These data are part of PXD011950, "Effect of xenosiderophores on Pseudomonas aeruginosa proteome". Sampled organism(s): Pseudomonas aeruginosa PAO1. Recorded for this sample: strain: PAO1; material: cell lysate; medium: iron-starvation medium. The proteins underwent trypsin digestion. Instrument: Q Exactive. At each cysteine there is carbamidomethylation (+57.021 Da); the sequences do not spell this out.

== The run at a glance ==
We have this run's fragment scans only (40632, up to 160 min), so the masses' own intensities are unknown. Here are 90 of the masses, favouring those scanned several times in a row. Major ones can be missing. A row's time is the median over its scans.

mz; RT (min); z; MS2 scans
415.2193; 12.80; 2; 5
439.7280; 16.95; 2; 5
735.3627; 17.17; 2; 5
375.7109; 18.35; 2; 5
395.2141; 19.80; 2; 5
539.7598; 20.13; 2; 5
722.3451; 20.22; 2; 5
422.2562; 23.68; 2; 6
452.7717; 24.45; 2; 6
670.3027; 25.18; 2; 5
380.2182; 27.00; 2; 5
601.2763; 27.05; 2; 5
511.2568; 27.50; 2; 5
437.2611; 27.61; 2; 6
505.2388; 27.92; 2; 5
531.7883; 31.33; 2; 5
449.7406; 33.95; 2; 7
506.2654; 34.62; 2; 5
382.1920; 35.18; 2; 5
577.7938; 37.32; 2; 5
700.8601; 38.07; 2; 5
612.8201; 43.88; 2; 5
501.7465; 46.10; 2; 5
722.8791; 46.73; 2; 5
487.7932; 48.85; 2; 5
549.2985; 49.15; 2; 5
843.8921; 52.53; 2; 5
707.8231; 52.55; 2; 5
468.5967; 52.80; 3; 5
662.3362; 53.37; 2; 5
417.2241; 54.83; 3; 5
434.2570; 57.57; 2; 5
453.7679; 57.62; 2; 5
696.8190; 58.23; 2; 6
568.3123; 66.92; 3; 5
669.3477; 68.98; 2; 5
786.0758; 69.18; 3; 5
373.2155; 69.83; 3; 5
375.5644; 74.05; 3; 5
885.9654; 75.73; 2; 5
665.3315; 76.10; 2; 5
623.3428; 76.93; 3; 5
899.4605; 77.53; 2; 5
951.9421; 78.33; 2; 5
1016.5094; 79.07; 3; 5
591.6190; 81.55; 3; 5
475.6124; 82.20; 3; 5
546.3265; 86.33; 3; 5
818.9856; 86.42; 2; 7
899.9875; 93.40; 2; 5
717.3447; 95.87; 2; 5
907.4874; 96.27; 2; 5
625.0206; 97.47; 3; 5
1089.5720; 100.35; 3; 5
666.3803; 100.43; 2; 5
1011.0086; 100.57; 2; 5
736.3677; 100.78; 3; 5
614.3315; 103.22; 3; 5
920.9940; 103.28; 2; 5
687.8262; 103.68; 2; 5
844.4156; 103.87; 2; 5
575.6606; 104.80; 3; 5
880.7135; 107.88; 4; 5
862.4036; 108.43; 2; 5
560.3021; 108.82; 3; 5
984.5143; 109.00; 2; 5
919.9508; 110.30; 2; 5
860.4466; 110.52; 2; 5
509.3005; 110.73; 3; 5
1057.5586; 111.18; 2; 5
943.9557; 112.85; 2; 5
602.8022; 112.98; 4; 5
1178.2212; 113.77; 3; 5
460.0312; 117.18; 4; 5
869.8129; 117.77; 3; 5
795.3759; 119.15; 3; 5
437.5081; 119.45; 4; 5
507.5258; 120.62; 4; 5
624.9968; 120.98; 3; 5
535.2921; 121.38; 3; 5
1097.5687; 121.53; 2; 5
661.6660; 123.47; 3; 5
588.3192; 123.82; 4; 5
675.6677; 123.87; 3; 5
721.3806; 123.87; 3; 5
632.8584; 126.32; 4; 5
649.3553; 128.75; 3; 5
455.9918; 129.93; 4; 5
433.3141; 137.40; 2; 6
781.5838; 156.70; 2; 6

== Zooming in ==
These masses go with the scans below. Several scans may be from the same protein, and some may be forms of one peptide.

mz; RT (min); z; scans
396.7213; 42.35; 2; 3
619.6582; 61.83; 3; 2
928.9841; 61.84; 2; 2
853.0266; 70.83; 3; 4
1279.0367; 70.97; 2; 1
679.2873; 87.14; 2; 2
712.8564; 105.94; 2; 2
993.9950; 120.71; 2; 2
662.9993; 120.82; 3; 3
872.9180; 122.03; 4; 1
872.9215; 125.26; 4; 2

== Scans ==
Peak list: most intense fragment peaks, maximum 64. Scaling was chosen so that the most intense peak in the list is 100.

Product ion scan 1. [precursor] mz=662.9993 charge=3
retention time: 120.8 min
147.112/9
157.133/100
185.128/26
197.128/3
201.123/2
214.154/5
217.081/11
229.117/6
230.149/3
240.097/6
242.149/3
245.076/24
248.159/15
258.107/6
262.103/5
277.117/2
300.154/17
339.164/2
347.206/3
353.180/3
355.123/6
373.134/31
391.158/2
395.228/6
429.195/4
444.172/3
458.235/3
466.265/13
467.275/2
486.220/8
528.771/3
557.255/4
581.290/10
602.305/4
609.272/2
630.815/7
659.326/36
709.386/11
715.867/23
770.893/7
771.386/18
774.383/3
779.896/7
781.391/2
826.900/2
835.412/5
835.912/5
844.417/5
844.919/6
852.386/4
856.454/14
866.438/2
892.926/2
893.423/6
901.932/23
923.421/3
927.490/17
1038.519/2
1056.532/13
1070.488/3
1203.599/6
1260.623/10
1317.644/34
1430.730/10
Peak assignments:
| m/z | ion |
|---|---|
| 147.112 | y1+ |
| 248.159 | y2+ |
| 395.228 | y3+ |
| 466.265 | y4+ |
| 581.290 | y5+ |
| 709.386 | y6+ |
| 856.454 | y7+ |
| 927.490 | y8+ |
| 1056.532 | y9+ |
| 528.771 | y9++ |
| 1203.599 | y10+ |
| 602.305 | y10++ |
| 1260.623 | y11+ |
| 630.815 | y11++ |
| 1317.644 | y12+ |
| 659.326 | y12++ |
| 1430.730 | y13+ |
| 715.867 | y13++ |
| 779.896 | y14++ |
| 844.417 | y15++ |
| 901.932 | y16++ |
| 185.128 | b2+ |
| 300.154 | b3+ |
| 429.195 | b4+ |
| 557.255 | b5+ |
| 230.149 | y2-H2O+ |
| 1038.519 | y9-H2O+ |
| 770.893 | y14-H2O++ |
| 771.386 | y14-NH3++ |
| 835.412 | y15-H2O++ |
| 835.912 | y15-NH3++ |
| 892.926 | y16-H2O++ |
| 893.423 | y16-NH3++ |
| 157.133 | a2+ |
| 201.123 | int(ID-CO) |
| 214.154 | int(QL-CO) |
| 217.081 | int(DE-CO) |
| 229.117 | int(ID) |
| 240.097 | int(EQ-H2O) |
| 242.149 | int(QL) |
| 245.076 | int(DE) |
| 258.107 | int(EQ) |
| 277.117 | int(FE) |
| 347.206 | int(AFK) |
| 355.123 | int(DEQ-H2O) |
| 373.134 | int(DEQ) |
| 391.158 | int(GGFE) |
| 486.220 | int(IDEQ) |
| 844.919 | y15++ iso1 |
Call: AIDEQLGGFEAFKDAFTK
Probability: 0.99

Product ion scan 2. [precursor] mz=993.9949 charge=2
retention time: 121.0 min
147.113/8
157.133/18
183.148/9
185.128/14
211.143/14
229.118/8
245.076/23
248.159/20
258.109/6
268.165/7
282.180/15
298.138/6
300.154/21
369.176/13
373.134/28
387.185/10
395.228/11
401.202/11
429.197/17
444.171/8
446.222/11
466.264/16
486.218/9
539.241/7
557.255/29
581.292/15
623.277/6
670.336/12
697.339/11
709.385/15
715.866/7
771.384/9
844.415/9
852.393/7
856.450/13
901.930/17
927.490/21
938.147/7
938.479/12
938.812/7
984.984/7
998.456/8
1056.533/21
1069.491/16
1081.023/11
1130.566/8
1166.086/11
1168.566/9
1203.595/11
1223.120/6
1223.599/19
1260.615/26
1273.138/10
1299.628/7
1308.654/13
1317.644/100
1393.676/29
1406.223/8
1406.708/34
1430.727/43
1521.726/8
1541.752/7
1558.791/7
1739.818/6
Same neutral mass as scan 1, in a different charge state and at about the same time. The peaks in common include that scan's y9+, y10+, y11+, y12+, y13+, y13++, y15++ and y16++.
Peak assignments:
| m/z | ion |
|---|---|
| 147.113 | y1+ |
| 248.159 | y2+ |
| 395.228 | y3+ |
| 466.264 | y4+ |
| 581.292 | y5+ |
| 709.385 | y6+ |
| 856.450 | y7+ |
| 927.490 | y8+ |
| 1056.533 | y9+ |
| 1203.595 | y10+ |
| 1260.615 | y11+ |
| 1317.644 | y12+ |
| 1430.727 | y13+ |
| 715.866 | y13++ |
| 1558.791 | y14+ |
| 844.415 | y15++ |
| 901.930 | y16++ |
| 185.128 | b2+ |
| 300.154 | b3+ |
| 429.197 | b4+ |
| 557.255 | b5+ |
| 670.336 | b6+ |
| 1521.726 | b14+ |
| 1739.818 | b16+ |
| 1299.628 | y12-H2O+ |
| 1541.752 | y14-NH3+ |
| 771.384 | y14-NH3++ |
| 539.241 | b5-H2O+ |
| 157.133 | a2+ |
| 401.202 | a4+ |
| 984.984 | p-H2O++ |
| 229.118 | int(ID) |
| 245.076 | int(DE) |
| 258.109 | int(EQ) |
| 373.134 | int(DEQ) |
| 486.218 | int(IDEQ) |
Call: AIDEQLGGFEAFKDAFTK
Probability: 0.99

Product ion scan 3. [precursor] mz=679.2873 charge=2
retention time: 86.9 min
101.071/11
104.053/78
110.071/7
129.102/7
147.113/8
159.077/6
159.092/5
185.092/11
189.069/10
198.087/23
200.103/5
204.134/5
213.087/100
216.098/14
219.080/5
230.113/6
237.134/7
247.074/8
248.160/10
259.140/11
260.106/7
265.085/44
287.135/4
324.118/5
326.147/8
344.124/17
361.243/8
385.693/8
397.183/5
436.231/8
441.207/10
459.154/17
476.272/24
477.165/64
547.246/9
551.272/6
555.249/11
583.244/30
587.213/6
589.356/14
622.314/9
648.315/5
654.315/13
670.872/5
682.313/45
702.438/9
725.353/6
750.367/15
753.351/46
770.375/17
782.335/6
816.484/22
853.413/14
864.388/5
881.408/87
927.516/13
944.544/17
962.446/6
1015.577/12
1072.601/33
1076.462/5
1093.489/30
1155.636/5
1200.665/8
Peak assignments:
| m/z | ion |
|---|---|
| 265.085 | y2+ |
| 477.165 | y4+ |
| 189.069 | b2+ |
| 260.106 | b3+ |
| 583.244 | b5+ |
| 682.313 | b6+ |
| 753.351 | b7+ |
| 881.408 | b8+ |
| 441.207 | b8++ |
| 1093.489 | b10+ |
| 547.246 | b10++ |
| 247.074 | y2-H2O+ |
| 459.154 | y4-H2O+ |
| 587.213 | y5-H2O+ |
| 864.388 | b8-NH3+ |
| 1076.462 | b10-NH3+ |
| 555.249 | a5+ |
| 654.315 | a6+ |
| 725.353 | a7+ |
| 853.413 | a8+ |
| 185.092 | int(PD-CO) |
| 200.103 | int(AQ) |
| 213.087 | int(PD) |
| 237.134 | int(HV) |
| 344.124 | int(PDM) |
| 436.231 | int(HVAQ) |
| 101.071 | immonium Q |
| 104.053 | immonium M |
| 110.071 | immonium H |
| 159.092 | immonium W |
Call: MGAWHVAQPDMD
Probability: 0.99

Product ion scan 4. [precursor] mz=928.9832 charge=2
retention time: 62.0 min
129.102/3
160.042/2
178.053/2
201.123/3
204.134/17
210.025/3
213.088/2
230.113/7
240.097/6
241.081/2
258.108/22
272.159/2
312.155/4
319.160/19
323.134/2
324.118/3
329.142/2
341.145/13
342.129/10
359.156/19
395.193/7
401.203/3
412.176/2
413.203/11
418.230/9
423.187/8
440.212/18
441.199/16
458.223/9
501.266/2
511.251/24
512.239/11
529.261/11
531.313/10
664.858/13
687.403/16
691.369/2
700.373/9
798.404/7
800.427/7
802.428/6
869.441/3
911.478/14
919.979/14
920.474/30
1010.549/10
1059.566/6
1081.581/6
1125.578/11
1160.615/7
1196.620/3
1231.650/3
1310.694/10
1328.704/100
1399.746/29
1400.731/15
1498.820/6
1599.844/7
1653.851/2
Peak assignments:
| m/z | ion |
|---|---|
| 204.134 | y2+ |
| 319.160 | y3+ |
| 418.230 | y4+ |
| 531.313 | y5+ |
| 687.403 | y7+ |
| 802.428 | y8+ |
| 1059.566 | y10+ |
| 1160.615 | y11+ |
| 1231.650 | y12+ |
| 1328.704 | y13+ |
| 664.858 | y13++ |
| 1399.746 | y14+ |
| 700.373 | y14++ |
| 1498.820 | y15+ |
| 1599.844 | y16+ |
| 800.427 | y16++ |
| 258.108 | b2+ |
| 359.156 | b3+ |
| 458.223 | b4+ |
| 529.261 | b5+ |
| 798.404 | b8+ |
| 129.102 | y1-H2O+ |
| 401.203 | y4-NH3+ |
| 1310.694 | y13-H2O+ |
| 691.369 | y14-H2O++ |
| 240.097 | b2-H2O+ |
| 241.081 | b2-NH3+ |
| 341.145 | b3-H2O+ |
| 342.129 | b3-NH3+ |
| 440.212 | b4-H2O+ |
| 441.199 | b4-NH3+ |
| 511.251 | b5-H2O+ |
| 512.239 | b5-NH3+ |
| 230.113 | a2+ |
| 501.266 | a5+ |
| 919.979 | p-H2O++ |
| 920.474 | p-NH3++ |
| 201.123 | int(TV) |
| 272.159 | int(TVA) |
Call: QETVAPATEKDGVLVDGK
Probability: 0.99

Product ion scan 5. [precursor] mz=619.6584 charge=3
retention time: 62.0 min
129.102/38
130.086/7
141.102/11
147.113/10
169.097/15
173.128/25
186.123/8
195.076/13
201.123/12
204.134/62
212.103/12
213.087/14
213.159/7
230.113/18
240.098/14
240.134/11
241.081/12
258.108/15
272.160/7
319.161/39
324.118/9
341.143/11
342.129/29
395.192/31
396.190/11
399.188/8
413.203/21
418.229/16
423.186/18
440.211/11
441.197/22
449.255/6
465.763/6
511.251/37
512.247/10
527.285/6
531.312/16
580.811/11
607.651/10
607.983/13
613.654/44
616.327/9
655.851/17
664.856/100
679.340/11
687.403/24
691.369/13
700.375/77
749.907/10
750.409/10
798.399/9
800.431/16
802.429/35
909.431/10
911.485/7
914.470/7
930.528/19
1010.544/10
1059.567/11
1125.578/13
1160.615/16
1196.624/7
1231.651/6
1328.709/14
The same neutral mass as scan 4, in a different charge state and at about the same time. The peaks in common include scan 4's y8+, y10+, y11+, y12+, y13+, y13++, y14++ and y16++.
Peak assignments:
| m/z | ion |
|---|---|
| 147.113 | y1+ |
| 204.134 | y2+ |
| 319.161 | y3+ |
| 418.229 | y4+ |
| 531.312 | y5+ |
| 687.403 | y7+ |
| 802.429 | y8+ |
| 930.528 | y9+ |
| 465.763 | y9++ |
| 1059.567 | y10+ |
| 1160.615 | y11+ |
| 580.811 | y11++ |
| 1231.651 | y12+ |
| 616.327 | y12++ |
| 1328.709 | y13+ |
| 664.856 | y13++ |
| 700.375 | y14++ |
| 749.907 | y15++ |
| 800.431 | y16++ |
| 258.108 | b2+ |
| 798.399 | b8+ |
| 129.102 | y1-H2O+ |
| 130.086 | y1-NH3+ |
| 186.123 | y2-H2O+ |
| 655.851 | y13-H2O++ |
| 691.369 | y14-H2O++ |
| 240.098 | b2-H2O+ |
| 241.081 | b2-NH3+ |
| 341.143 | b3-H2O+ |
| 342.129 | b3-NH3+ |
| 440.211 | b4-H2O+ |
| 441.197 | b4-NH3+ |
| 511.251 | b5-H2O+ |
| 679.340 | b7-H2O+ |
| 909.431 | b9-H2O+ |
| 230.113 | a2+ |
| 613.654 | p-H2O+++ |
| 141.102 | int(AP-CO) |
| 169.097 | int(AP) |
| 173.128 | int(TV-CO) |
| 201.123 | int(TV) |
| 213.159 | int(VL) |
| 240.134 | int(APA) |
| 272.160 | int(TVA) |
| 399.188 | int(PATE) |
| 527.285 | int(PATEK) |
| 750.409 | y15++ iso1 |
Call: QETVAPATEKDGVLVDGK
Probability: 0.99

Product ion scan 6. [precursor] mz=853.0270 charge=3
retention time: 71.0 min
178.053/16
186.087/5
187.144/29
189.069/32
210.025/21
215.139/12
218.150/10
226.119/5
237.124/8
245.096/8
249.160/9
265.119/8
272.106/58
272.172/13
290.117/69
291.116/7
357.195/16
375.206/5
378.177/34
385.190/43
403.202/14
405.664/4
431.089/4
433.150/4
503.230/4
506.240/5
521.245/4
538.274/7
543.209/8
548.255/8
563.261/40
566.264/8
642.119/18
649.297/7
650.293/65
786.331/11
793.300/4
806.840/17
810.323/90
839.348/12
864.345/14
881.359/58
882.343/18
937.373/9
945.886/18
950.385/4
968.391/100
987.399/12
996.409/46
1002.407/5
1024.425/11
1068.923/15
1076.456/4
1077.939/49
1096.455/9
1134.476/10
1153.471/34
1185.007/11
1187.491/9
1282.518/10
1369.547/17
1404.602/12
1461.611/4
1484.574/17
Peak assignments:
| m/z | ion |
|---|---|
| 218.150 | y2+ |
| 378.177 | y3+ |
| 506.240 | y4+ |
| 563.261 | y5+ |
| 650.293 | y6+ |
| 810.323 | y7+ |
| 405.664 | y7++ |
| 881.359 | y8+ |
| 968.391 | y9+ |
| 1096.455 | y10+ |
| 1153.471 | y11+ |
| 1282.518 | y12+ |
| 1369.547 | y13+ |
| 1484.574 | y14+ |
| 806.840 | y15++ |
| 864.345 | y16++ |
| 945.886 | y17++ |
| 996.409 | y18++ |
| 1077.939 | y19++ |
| 1134.476 | y20++ |
| 1185.007 | y21++ |
| 189.069 | b2+ |
| 290.117 | b3+ |
| 403.202 | b4+ |
| 566.264 | b5+ |
| 1404.602 | b12+ |
| 1461.611 | b13+ |
| 793.300 | y7-NH3+ |
| 950.385 | y9-H2O+ |
| 937.373 | y17-NH3++ |
| 987.399 | y18-H2O++ |
| 1068.923 | y19-H2O++ |
| 272.106 | b3-H2O+ |
| 385.190 | b4-H2O+ |
| 548.255 | b5-H2O+ |
| 649.297 | b6-H2O+ |
| 786.331 | b14-H2O++ |
| 375.206 | a4+ |
| 186.087 | int(GQ) |
| 187.144 | int(TL-CO) |
| 215.139 | int(TL) |
| 237.124 | int(YT-CO) |
| 265.119 | int(YT) |
| 433.150 | int(CSGQ) |
| 543.209 | int(YTYD) |
Call: GMTLYTYDKDSEGQSACSGQCAK
Probability: 0.99

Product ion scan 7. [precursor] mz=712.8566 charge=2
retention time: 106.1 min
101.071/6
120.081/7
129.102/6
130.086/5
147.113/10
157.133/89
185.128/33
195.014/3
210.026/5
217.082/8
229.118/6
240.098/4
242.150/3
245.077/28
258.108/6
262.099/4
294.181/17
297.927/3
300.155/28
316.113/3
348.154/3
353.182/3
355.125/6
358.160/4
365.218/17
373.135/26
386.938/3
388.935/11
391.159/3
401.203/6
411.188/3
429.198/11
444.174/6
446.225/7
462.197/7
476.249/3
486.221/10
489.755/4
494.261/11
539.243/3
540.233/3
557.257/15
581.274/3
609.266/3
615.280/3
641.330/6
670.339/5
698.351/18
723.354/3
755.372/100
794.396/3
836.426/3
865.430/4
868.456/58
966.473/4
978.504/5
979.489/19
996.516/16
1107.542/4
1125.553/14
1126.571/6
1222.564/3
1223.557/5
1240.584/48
Against scan 2, the neutral mass is about 562.28 Da lighter. Shared peaks include scan 2's b2+, b3+, b4+, b5+, b6+ and y1+. Shifted by that mass: that scan's y7+ to 294.181 (y2+ here), y8+ to 365.218 (y3+ here), y9+ to 494.261 (y4+ here), y10+ to 641.330 (y5+ here), y11+ to 698.351 (y6+ here).
Peak assignments:
| m/z | ion |
|---|---|
| 147.113 | y1+ |
| 294.181 | y2+ |
| 365.218 | y3+ |
| 494.261 | y4+ |
| 641.330 | y5+ |
| 698.351 | y6+ |
| 755.372 | y7+ |
| 868.456 | y8+ |
| 996.516 | y9+ |
| 1125.553 | y10+ |
| 1240.584 | y11+ |
| 185.128 | b2+ |
| 300.155 | b3+ |
| 429.198 | b4+ |
| 557.257 | b5+ |
| 670.339 | b6+ |
| 129.102 | y1-H2O+ |
| 130.086 | y1-NH3+ |
| 476.249 | y4-H2O+ |
| 978.504 | y9-H2O+ |
| 979.489 | y9-NH3+ |
| 489.755 | y9-H2O++ |
| 1107.542 | y10-H2O+ |
| 1222.564 | y11-H2O+ |
| 1223.557 | y11-NH3+ |
| 411.188 | b4-H2O+ |
| 539.243 | b5-H2O+ |
| 540.233 | b5-NH3+ |
| 157.133 | a2+ |
| 401.203 | a4+ |
| 217.082 | int(DE-CO) |
| 229.118 | int(ID) |
| 240.098 | int(EQ-H2O) |
| 242.150 | int(QL) |
| 245.077 | int(DE) |
| 258.108 | int(EQ) |
| 348.154 | int(FEA) |
| 355.125 | int(DEQ-H2O) |
| 358.160 | int(IDE) |
| 373.135 | int(DEQ) |
| 391.159 | int(GGFE) |
| 486.221 | int(IDEQ) |
| 101.071 | immonium Q |
| 120.081 | immonium F |
Call: AIDEQLGGFEAFK
Probability: 0.99

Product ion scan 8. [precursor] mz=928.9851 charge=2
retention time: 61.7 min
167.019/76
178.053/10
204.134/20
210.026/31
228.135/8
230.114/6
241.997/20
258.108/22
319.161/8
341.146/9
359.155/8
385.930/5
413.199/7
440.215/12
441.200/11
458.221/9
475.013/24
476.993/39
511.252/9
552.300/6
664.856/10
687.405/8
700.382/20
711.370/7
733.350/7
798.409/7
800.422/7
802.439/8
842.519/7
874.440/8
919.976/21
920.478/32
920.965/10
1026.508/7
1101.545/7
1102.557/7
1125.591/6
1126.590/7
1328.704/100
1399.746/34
The same neutral mass as scan 5, at another charge and at about the same time. Recurring here: scan 5's y2+, y3+, y7+, y8+, y13+, y13++, y14++ and y16++.
Peak assignments:
| m/z | ion |
|---|---|
| 204.134 | y2+ |
| 319.161 | y3+ |
| 687.405 | y7+ |
| 802.439 | y8+ |
| 1328.704 | y13+ |
| 664.856 | y13++ |
| 1399.746 | y14+ |
| 700.382 | y14++ |
| 800.422 | y16++ |
| 258.108 | b2+ |
| 359.155 | b3+ |
| 458.221 | b4+ |
| 798.409 | b8+ |
| 341.146 | b3-H2O+ |
| 440.215 | b4-H2O+ |
| 441.200 | b4-NH3+ |
| 511.252 | b5-H2O+ |
| 711.370 | b14-H2O++ |
| 230.114 | a2+ |
| 919.976 | p-H2O++ |
| 920.478 | p-NH3++ |
Call: QETVAPATEKDGVLVDGK
Probability: 0.99

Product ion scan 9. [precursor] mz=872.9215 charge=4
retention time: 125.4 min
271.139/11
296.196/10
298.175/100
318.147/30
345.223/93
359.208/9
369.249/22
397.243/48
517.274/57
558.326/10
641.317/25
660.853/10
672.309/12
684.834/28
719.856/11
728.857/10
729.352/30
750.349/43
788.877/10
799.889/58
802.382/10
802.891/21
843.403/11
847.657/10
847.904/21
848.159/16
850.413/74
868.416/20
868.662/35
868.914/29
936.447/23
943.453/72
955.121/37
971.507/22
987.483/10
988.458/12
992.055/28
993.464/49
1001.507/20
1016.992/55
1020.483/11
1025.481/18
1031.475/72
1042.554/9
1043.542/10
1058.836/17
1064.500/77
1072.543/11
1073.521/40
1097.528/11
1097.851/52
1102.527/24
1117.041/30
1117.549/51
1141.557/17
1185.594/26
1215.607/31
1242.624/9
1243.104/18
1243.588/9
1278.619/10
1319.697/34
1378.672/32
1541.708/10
Peak assignments:
| m/z | ion |
|---|---|
| 345.223 | y3+ |
| 517.274 | y5+ |
| 729.352 | y7+ |
| 641.317 | y13++ |
| 684.834 | y14++ |
| 750.349 | y15++ |
| 799.889 | y16++ |
| 850.413 | y17++ |
| 943.453 | y18++ |
| 1016.992 | y19++ |
| 1073.521 | y20++ |
| 1117.041 | y21++ |
| 955.121 | y28+++ |
| 993.464 | y29+++ |
| 1031.475 | y30+++ |
| 1064.500 | y31+++ |
| 1097.528 | y32+++ |
| 847.657 | y33++++ |
| 298.175 | b3+ |
| 397.243 | b4+ |
| 672.309 | b14++ |
| 728.857 | b15++ |
| 802.382 | b16++ |
| 988.458 | b11-NH3+ |
| 719.856 | b15-H2O++ |
| 369.249 | a4+ |
| 868.416 | p-H2O++++ |
| 868.662 | p-NH3++++ |
| 296.196 | int(PVV) |
| 318.147 | int(VMS) |
| 847.904 | y33++++ iso1 |
| 848.159 | y33++++ iso2 |
| 868.914 | p-NH3++++ iso1 |
| 1117.549 | y21++ iso1 |
Call: TPVVNN[Deamidated]GGGHANHSLFWTVMSPQGGGRPDGDLGR
Probability: 0.65
Runners-up: TPVVNNGGGHAN[Deamidated]HSLFWTVMSPQGGGRPDGDLGR 0.20; TPVVN[Deamidated]NGGGHANHSLFWTVMSPQGGGRPDGDLGR 0.10
The site of the modification is ambiguous.

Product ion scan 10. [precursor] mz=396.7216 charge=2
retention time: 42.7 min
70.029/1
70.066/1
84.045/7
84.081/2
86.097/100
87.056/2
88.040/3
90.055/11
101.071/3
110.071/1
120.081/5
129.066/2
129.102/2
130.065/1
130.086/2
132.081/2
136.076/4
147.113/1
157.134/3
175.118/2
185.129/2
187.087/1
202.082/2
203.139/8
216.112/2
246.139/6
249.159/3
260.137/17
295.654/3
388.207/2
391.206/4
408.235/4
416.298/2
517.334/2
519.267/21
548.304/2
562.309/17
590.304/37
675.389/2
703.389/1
Peak assignments:
| m/z | ion |
|---|---|
| 90.055 | y1+ |
| 203.139 | y2+ |
| 391.206 | b3+ |
| 519.267 | b4+ |
| 260.137 | b4++ |
| 590.304 | b5+ |
| 295.654 | b5++ |
| 703.389 | b6+ |
| 185.129 | y2-H2O+ |
| 562.309 | a5+ |
| 675.389 | a6+ |
| 388.207 | p-NH3++ |
| 84.045 | immonium Q-NH3 |
| 86.097 | immonium L/I |
| 101.071 | immonium Q |
| 136.076 | immonium Y |
Call: RYAQALA
Probability: 0.95

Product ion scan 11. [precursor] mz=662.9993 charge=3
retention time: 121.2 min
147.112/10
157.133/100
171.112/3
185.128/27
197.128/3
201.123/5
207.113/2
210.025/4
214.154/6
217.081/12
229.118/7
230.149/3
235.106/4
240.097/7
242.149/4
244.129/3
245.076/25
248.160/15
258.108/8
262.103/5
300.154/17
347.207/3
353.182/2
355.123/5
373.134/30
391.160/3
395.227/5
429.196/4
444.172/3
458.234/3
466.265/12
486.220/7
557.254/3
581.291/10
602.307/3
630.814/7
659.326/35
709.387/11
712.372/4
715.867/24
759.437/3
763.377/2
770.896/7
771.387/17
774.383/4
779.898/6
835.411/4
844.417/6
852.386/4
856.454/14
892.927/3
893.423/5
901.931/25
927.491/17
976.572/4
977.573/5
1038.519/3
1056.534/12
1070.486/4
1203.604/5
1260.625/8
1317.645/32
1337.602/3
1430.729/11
The same precursor as scan 1 and at about the same time. Shared peaks include that scan's y11++, y12+, y12++, y13+, y13++, y14++, y15++ and y16++.
Peak assignments:
| m/z | ion |
|---|---|
| 147.112 | y1+ |
| 248.160 | y2+ |
| 395.227 | y3+ |
| 466.265 | y4+ |
| 581.291 | y5+ |
| 709.387 | y6+ |
| 856.454 | y7+ |
| 927.491 | y8+ |
| 1056.534 | y9+ |
| 1203.604 | y10+ |
| 602.307 | y10++ |
| 1260.625 | y11+ |
| 630.814 | y11++ |
| 1317.645 | y12+ |
| 659.326 | y12++ |
| 1430.729 | y13+ |
| 715.867 | y13++ |
| 779.898 | y14++ |
| 844.417 | y15++ |
| 901.931 | y16++ |
| 185.128 | b2+ |
| 300.154 | b3+ |
| 429.196 | b4+ |
| 557.254 | b5+ |
| 230.149 | y2-H2O+ |
| 1038.519 | y9-H2O+ |
| 770.896 | y14-H2O++ |
| 771.387 | y14-NH3++ |
| 835.411 | y15-H2O++ |
| 892.927 | y16-H2O++ |
| 893.423 | y16-NH3++ |
| 157.133 | a2+ |
| 171.112 | int(LG) |
| 201.123 | int(ID-CO) |
| 214.154 | int(QL-CO) |
| 217.081 | int(DE-CO) |
| 229.118 | int(ID) |
| 240.097 | int(EQ-H2O) |
| 242.149 | int(QL) |
| 244.129 | int(KD) |
| 245.076 | int(DE) |
| 258.108 | int(EQ) |
| 347.207 | int(AFK) |
| 355.123 | int(DEQ-H2O) |
| 373.134 | int(DEQ) |
| 391.160 | int(GGFE) |
| 486.220 | int(IDEQ) |
Call: AIDEQLGGFEAFKDAFTK
Probability: 0.99

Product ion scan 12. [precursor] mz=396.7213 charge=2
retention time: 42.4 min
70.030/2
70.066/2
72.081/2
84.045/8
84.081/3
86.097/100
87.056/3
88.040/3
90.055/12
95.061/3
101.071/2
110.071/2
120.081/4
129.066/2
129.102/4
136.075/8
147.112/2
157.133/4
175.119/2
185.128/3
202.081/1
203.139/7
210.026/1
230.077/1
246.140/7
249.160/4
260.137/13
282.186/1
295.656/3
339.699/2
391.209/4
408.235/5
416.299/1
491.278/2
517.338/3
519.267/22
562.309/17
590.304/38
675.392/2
Same precursor as scan 10 and at about the same time. Shared peaks include that scan's b3+, b4+, b4++, b5+, b5++, y1+ and y2+.
Peak assignments:
| m/z | ion |
|---|---|
| 90.055 | y1+ |
| 203.139 | y2+ |
| 391.209 | b3+ |
| 519.267 | b4+ |
| 260.137 | b4++ |
| 590.304 | b5+ |
| 295.656 | b5++ |
| 185.128 | y2-H2O+ |
| 562.309 | a5+ |
| 84.045 | immonium Q-NH3 |
| 86.097 | immonium L/I |
| 101.071 | immonium Q |
| 136.075 | immonium Y |
Call: RYAQALA
Probability: 0.98

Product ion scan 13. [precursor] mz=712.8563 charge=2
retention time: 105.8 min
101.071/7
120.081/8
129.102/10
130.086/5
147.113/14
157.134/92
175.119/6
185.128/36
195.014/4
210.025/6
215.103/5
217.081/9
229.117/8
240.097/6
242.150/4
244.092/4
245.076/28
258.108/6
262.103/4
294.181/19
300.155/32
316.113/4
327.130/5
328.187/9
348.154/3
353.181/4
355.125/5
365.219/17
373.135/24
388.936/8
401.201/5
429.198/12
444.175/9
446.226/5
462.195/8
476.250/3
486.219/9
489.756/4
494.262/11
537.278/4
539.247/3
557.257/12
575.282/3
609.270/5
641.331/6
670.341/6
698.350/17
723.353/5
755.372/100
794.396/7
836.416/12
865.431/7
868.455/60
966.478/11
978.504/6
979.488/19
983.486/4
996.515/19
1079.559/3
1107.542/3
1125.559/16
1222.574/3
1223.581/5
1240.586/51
Same precursor as scan 7 and at about the same time. Shared peaks include that scan's y4+, y5+, y6+, y7+, y8+, y9+, y10+ and y11+.
Peak assignments:
| m/z | ion |
|---|---|
| 147.113 | y1+ |
| 294.181 | y2+ |
| 365.219 | y3+ |
| 494.262 | y4+ |
| 641.331 | y5+ |
| 698.350 | y6+ |
| 755.372 | y7+ |
| 868.455 | y8+ |
| 996.515 | y9+ |
| 1125.559 | y10+ |
| 1240.586 | y11+ |
| 185.128 | b2+ |
| 300.155 | b3+ |
| 429.198 | b4+ |
| 557.257 | b5+ |
| 670.341 | b6+ |
| 129.102 | y1-H2O+ |
| 130.086 | y1-NH3+ |
| 476.250 | y4-H2O+ |
| 978.504 | y9-H2O+ |
| 979.488 | y9-NH3+ |
| 489.756 | y9-H2O++ |
| 1107.542 | y10-H2O+ |
| 1222.574 | y11-H2O+ |
| 539.247 | b5-H2O+ |
| 157.134 | a2+ |
| 401.201 | a4+ |
| 217.081 | int(DE-CO) |
| 229.117 | int(ID) |
| 240.097 | int(EQ-H2O) |
| 242.150 | int(QL) |
| 245.076 | int(DE) |
| 258.108 | int(EQ) |
| 348.154 | int(FEA) |
| 355.125 | int(DEQ-H2O) |
| 373.135 | int(DEQ) |
| 486.219 | int(IDEQ) |
| 101.071 | immonium Q |
| 120.081 | immonium F |
Call: AIDEQLGGFEAFK
Probability: 0.99

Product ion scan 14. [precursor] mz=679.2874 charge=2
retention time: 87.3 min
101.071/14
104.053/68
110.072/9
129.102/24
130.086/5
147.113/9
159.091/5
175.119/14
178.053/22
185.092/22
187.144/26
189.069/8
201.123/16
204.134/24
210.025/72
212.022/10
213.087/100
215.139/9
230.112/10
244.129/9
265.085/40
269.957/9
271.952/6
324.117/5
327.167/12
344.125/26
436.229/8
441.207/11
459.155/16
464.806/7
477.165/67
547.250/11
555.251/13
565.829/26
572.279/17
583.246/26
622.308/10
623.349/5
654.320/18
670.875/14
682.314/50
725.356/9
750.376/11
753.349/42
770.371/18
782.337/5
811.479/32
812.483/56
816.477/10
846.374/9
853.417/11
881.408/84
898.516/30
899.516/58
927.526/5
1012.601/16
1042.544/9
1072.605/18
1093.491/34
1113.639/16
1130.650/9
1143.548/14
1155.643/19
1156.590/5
Same precursor as scan 3 and at about the same time. Recurring here: that scan's b6+, b7+, b8+, b8++, b10+, b10++, y2+ and y4+.
Peak assignments:
| m/z | ion |
|---|---|
| 265.085 | y2+ |
| 477.165 | y4+ |
| 189.069 | b2+ |
| 583.246 | b5+ |
| 682.314 | b6+ |
| 753.349 | b7+ |
| 881.408 | b8+ |
| 441.207 | b8++ |
| 1093.491 | b10+ |
| 547.250 | b10++ |
| 459.155 | y4-H2O+ |
| 555.251 | a5+ |
| 654.320 | a6+ |
| 725.356 | a7+ |
| 853.417 | a8+ |
| 344.125 | int(PDM) |
| 436.229 | int(HVAQ) |
| 101.071 | immonium Q |
| 104.053 | immonium M |
| 110.072 | immonium H |
| 159.091 | immonium W |
Call: MGAWHVAQPDMD
Probability: 0.99

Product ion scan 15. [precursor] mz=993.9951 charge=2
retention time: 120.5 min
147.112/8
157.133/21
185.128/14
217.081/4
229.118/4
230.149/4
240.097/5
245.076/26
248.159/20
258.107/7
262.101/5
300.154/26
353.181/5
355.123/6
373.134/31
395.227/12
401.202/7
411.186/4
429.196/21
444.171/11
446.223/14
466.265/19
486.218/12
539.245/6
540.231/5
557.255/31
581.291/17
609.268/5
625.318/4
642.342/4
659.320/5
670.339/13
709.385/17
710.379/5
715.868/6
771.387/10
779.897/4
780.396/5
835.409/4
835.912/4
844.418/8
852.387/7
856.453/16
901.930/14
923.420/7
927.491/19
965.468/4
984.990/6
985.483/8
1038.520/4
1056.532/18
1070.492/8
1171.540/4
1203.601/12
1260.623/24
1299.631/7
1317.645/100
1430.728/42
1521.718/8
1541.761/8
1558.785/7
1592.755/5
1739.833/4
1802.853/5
The same precursor as scan 2. Recurring here: scan 2's y10+, y11+, y12+, y13+, y13++, y14+, y15++ and y16++.
Peak assignments:
| m/z | ion |
|---|---|
| 147.112 | y1+ |
| 248.159 | y2+ |
| 395.227 | y3+ |
| 466.265 | y4+ |
| 581.291 | y5+ |
| 709.385 | y6+ |
| 856.453 | y7+ |
| 927.491 | y8+ |
| 1056.532 | y9+ |
| 1203.601 | y10+ |
| 1260.623 | y11+ |
| 1317.645 | y12+ |
| 659.320 | y12++ |
| 1430.728 | y13+ |
| 715.868 | y13++ |
| 1558.785 | y14+ |
| 779.897 | y14++ |
| 844.418 | y15++ |
| 1802.853 | y16+ |
| 901.930 | y16++ |
| 185.128 | b2+ |
| 300.154 | b3+ |
| 429.196 | b4+ |
| 557.255 | b5+ |
| 670.339 | b6+ |
| 1521.718 | b14+ |
| 1592.755 | b15+ |
| 1739.833 | b16+ |
| 230.149 | y2-H2O+ |
| 1038.520 | y9-H2O+ |
| 1299.631 | y12-H2O+ |
| 1541.761 | y14-NH3+ |
| 771.387 | y14-NH3++ |
| 835.409 | y15-H2O++ |
| 835.912 | y15-NH3++ |
| 411.186 | b4-H2O+ |
| 539.245 | b5-H2O+ |
| 540.231 | b5-NH3+ |
| 157.133 | a2+ |
| 401.202 | a4+ |
| 642.342 | a6+ |
| 984.990 | p-H2O++ |
| 985.483 | p-NH3++ |
| 217.081 | int(DE-CO) |
| 229.118 | int(ID) |
| 240.097 | int(EQ-H2O) |
| 245.076 | int(DE) |
| 258.107 | int(EQ) |
| 355.123 | int(DEQ-H2O) |
| 373.134 | int(DEQ) |
| 486.218 | int(IDEQ) |
| 780.396 | y14++ iso1 |
Call: AIDEQLGGFEAFKDAFTK
Probability: 0.99

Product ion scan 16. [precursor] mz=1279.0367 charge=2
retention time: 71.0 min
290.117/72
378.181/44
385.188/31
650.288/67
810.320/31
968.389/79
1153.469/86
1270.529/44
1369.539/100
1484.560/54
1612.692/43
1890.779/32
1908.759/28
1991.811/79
Same neutral mass as scan 6, in a different charge state and at about the same time. Recurring here: that scan's b3+, y3+, y6+, y7+, y9+, y11+, y13+ and y14+.
Peak assignments:
| m/z | ion |
|---|---|
| 378.181 | y3+ |
| 650.288 | y6+ |
| 810.320 | y7+ |
| 968.389 | y9+ |
| 1153.469 | y11+ |
| 1369.539 | y13+ |
| 1484.560 | y14+ |
| 1612.692 | y15+ |
| 1890.779 | y17+ |
| 1991.811 | y18+ |
| 290.117 | b3+ |
| 385.188 | b4-H2O+ |
| 1270.529 | p-NH3++ |
Call: GMTLYTYDKDSEGQSACSGQCAK
Probability: 0.99

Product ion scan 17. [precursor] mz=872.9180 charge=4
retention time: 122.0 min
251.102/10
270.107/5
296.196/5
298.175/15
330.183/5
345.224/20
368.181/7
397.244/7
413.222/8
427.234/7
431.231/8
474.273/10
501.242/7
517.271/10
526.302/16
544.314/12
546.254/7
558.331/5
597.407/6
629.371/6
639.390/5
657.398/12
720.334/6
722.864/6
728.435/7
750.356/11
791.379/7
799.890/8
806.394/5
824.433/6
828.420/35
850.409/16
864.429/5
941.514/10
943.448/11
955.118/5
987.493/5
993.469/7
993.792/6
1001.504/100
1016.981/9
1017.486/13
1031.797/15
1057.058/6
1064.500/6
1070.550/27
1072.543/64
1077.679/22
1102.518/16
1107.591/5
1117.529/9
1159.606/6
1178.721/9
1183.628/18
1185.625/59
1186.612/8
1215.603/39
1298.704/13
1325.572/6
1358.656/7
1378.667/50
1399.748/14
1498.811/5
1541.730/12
Peak assignments:
| m/z | ion |
|---|---|
| 345.224 | y3+ |
| 517.271 | y5+ |
| 750.356 | y15++ |
| 799.890 | y16++ |
| 850.409 | y17++ |
| 943.448 | y18++ |
| 1016.981 | y19++ |
| 955.118 | y28+++ |
| 993.469 | y29+++ |
| 1064.500 | y31+++ |
| 298.175 | b3+ |
| 397.244 | b4+ |
| 791.379 | y16-NH3++ |
| 720.334 | b15-NH3++ |
| 1017.486 | y19++ iso1 |
Call: TPVVNN[Deamidated]GGGHANHSLFWTVMSPQGGGRPDGDLGR
Probability: 0.60
Runners-up: TPVVNNGGGHAN[Deamidated]HSLFWTVMSPQGGGRPDGDLGR 0.10; TPVVN[Deamidated]NGGGHANHSLFWTVMSPQGGGRPDGDLGR 0.10
The site of the modification is ambiguous.

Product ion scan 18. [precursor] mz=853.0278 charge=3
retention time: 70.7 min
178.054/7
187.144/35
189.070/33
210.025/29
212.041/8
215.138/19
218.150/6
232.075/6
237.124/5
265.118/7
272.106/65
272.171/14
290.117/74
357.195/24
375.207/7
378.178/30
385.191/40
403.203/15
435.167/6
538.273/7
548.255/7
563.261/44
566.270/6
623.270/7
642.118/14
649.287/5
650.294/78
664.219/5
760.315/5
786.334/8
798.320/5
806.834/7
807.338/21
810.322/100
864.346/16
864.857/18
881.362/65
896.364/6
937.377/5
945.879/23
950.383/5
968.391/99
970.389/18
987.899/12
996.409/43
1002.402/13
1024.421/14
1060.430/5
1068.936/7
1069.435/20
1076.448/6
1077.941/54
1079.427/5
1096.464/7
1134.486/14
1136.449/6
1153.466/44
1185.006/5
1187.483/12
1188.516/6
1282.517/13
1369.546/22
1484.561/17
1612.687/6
The same precursor as scan 6 and at about the same time. The peaks in common include scan 6's y14+, y15++, y16++, y17++, y18++, y19++, y20++ and y21++.
Peak assignments:
| m/z | ion |
|---|---|
| 218.150 | y2+ |
| 378.178 | y3+ |
| 563.261 | y5+ |
| 650.294 | y6+ |
| 810.322 | y7+ |
| 881.362 | y8+ |
| 968.391 | y9+ |
| 1096.464 | y10+ |
| 1153.466 | y11+ |
| 1282.517 | y12+ |
| 1369.546 | y13+ |
| 1484.561 | y14+ |
| 1612.687 | y15+ |
| 806.834 | y15++ |
| 864.346 | y16++ |
| 945.879 | y17++ |
| 996.409 | y18++ |
| 1077.941 | y19++ |
| 1134.486 | y20++ |
| 1185.006 | y21++ |
| 189.070 | b2+ |
| 290.117 | b3+ |
| 403.203 | b4+ |
| 566.270 | b5+ |
| 1188.516 | b10+ |
| 950.383 | y9-H2O+ |
| 1079.427 | y10-NH3+ |
| 1136.449 | y11-NH3+ |
| 798.320 | y15-NH3++ |
| 937.377 | y17-NH3++ |
| 987.899 | y18-NH3++ |
| 1068.936 | y19-H2O++ |
| 1069.435 | y19-NH3++ |
| 272.106 | b3-H2O+ |
| 385.191 | b4-H2O+ |
| 548.255 | b5-H2O+ |
| 786.334 | b14-H2O++ |
| 375.207 | a4+ |
| 538.273 | a5+ |
| 187.144 | int(TL-CO) |
| 215.138 | int(TL) |
| 232.075 | int(AC) |
| 237.124 | int(YT-CO) |
| 265.118 | int(YT) |
Call: GMTLYTYDKDSEGQSACSGQCAK
Probability: 0.99

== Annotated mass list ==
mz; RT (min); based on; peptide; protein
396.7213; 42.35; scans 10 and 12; RYAQALA; sodA
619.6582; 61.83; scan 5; QETVAPATEKDGVLVDGK; Lipoprotein (Q9HTJ9)
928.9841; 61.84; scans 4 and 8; QETVAPATEKDGVLVDGK; Lipoprotein (Q9HTJ9)
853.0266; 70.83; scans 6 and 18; GMTLYTYDKDSEGQSACSGQCAK; Lipoprotein (Q9HTJ9)
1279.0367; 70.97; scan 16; GMTLYTYDKDSEGQSACSGQCAK; Lipoprotein (Q9HTJ9)
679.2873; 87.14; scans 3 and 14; MGAWHVAQPDMD; Lipoprotein (Q9HTJ9)
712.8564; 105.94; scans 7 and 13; AIDEQLGGFEAFK; sodA
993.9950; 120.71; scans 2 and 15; AIDEQLGGFEAFKDAFTK; sodA
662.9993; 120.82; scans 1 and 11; AIDEQLGGFEAFKDAFTK; sodA
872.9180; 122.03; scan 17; TPVVNN[Deamidated]GGGHANHSLFWTVMSPQGGGRPDGDLGR (uncertain); sodA, if the peptide is right
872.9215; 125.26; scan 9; TPVVNN[Deamidated]GGGHANHSLFWTVMSPQGGGRPDGDLGR (site uncertain); sodA

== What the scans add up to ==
- Scans 1, 2, 7, 9, 10, 11, 12, 13 and 15: 4 peptides of Superoxide dismutase [Mn] (sodA, P53652). These scans cover residues 69-120 and 197-203 of its 203 residues. Scan 17 may belong here too.
- Scans 3, 4, 5, 6, 8, 14, 16 and 18: 3 peptides of Lipoprotein (PA5359, Q9HTJ9). These scans cover residues 46-86 and 140-151 of its 151 residues.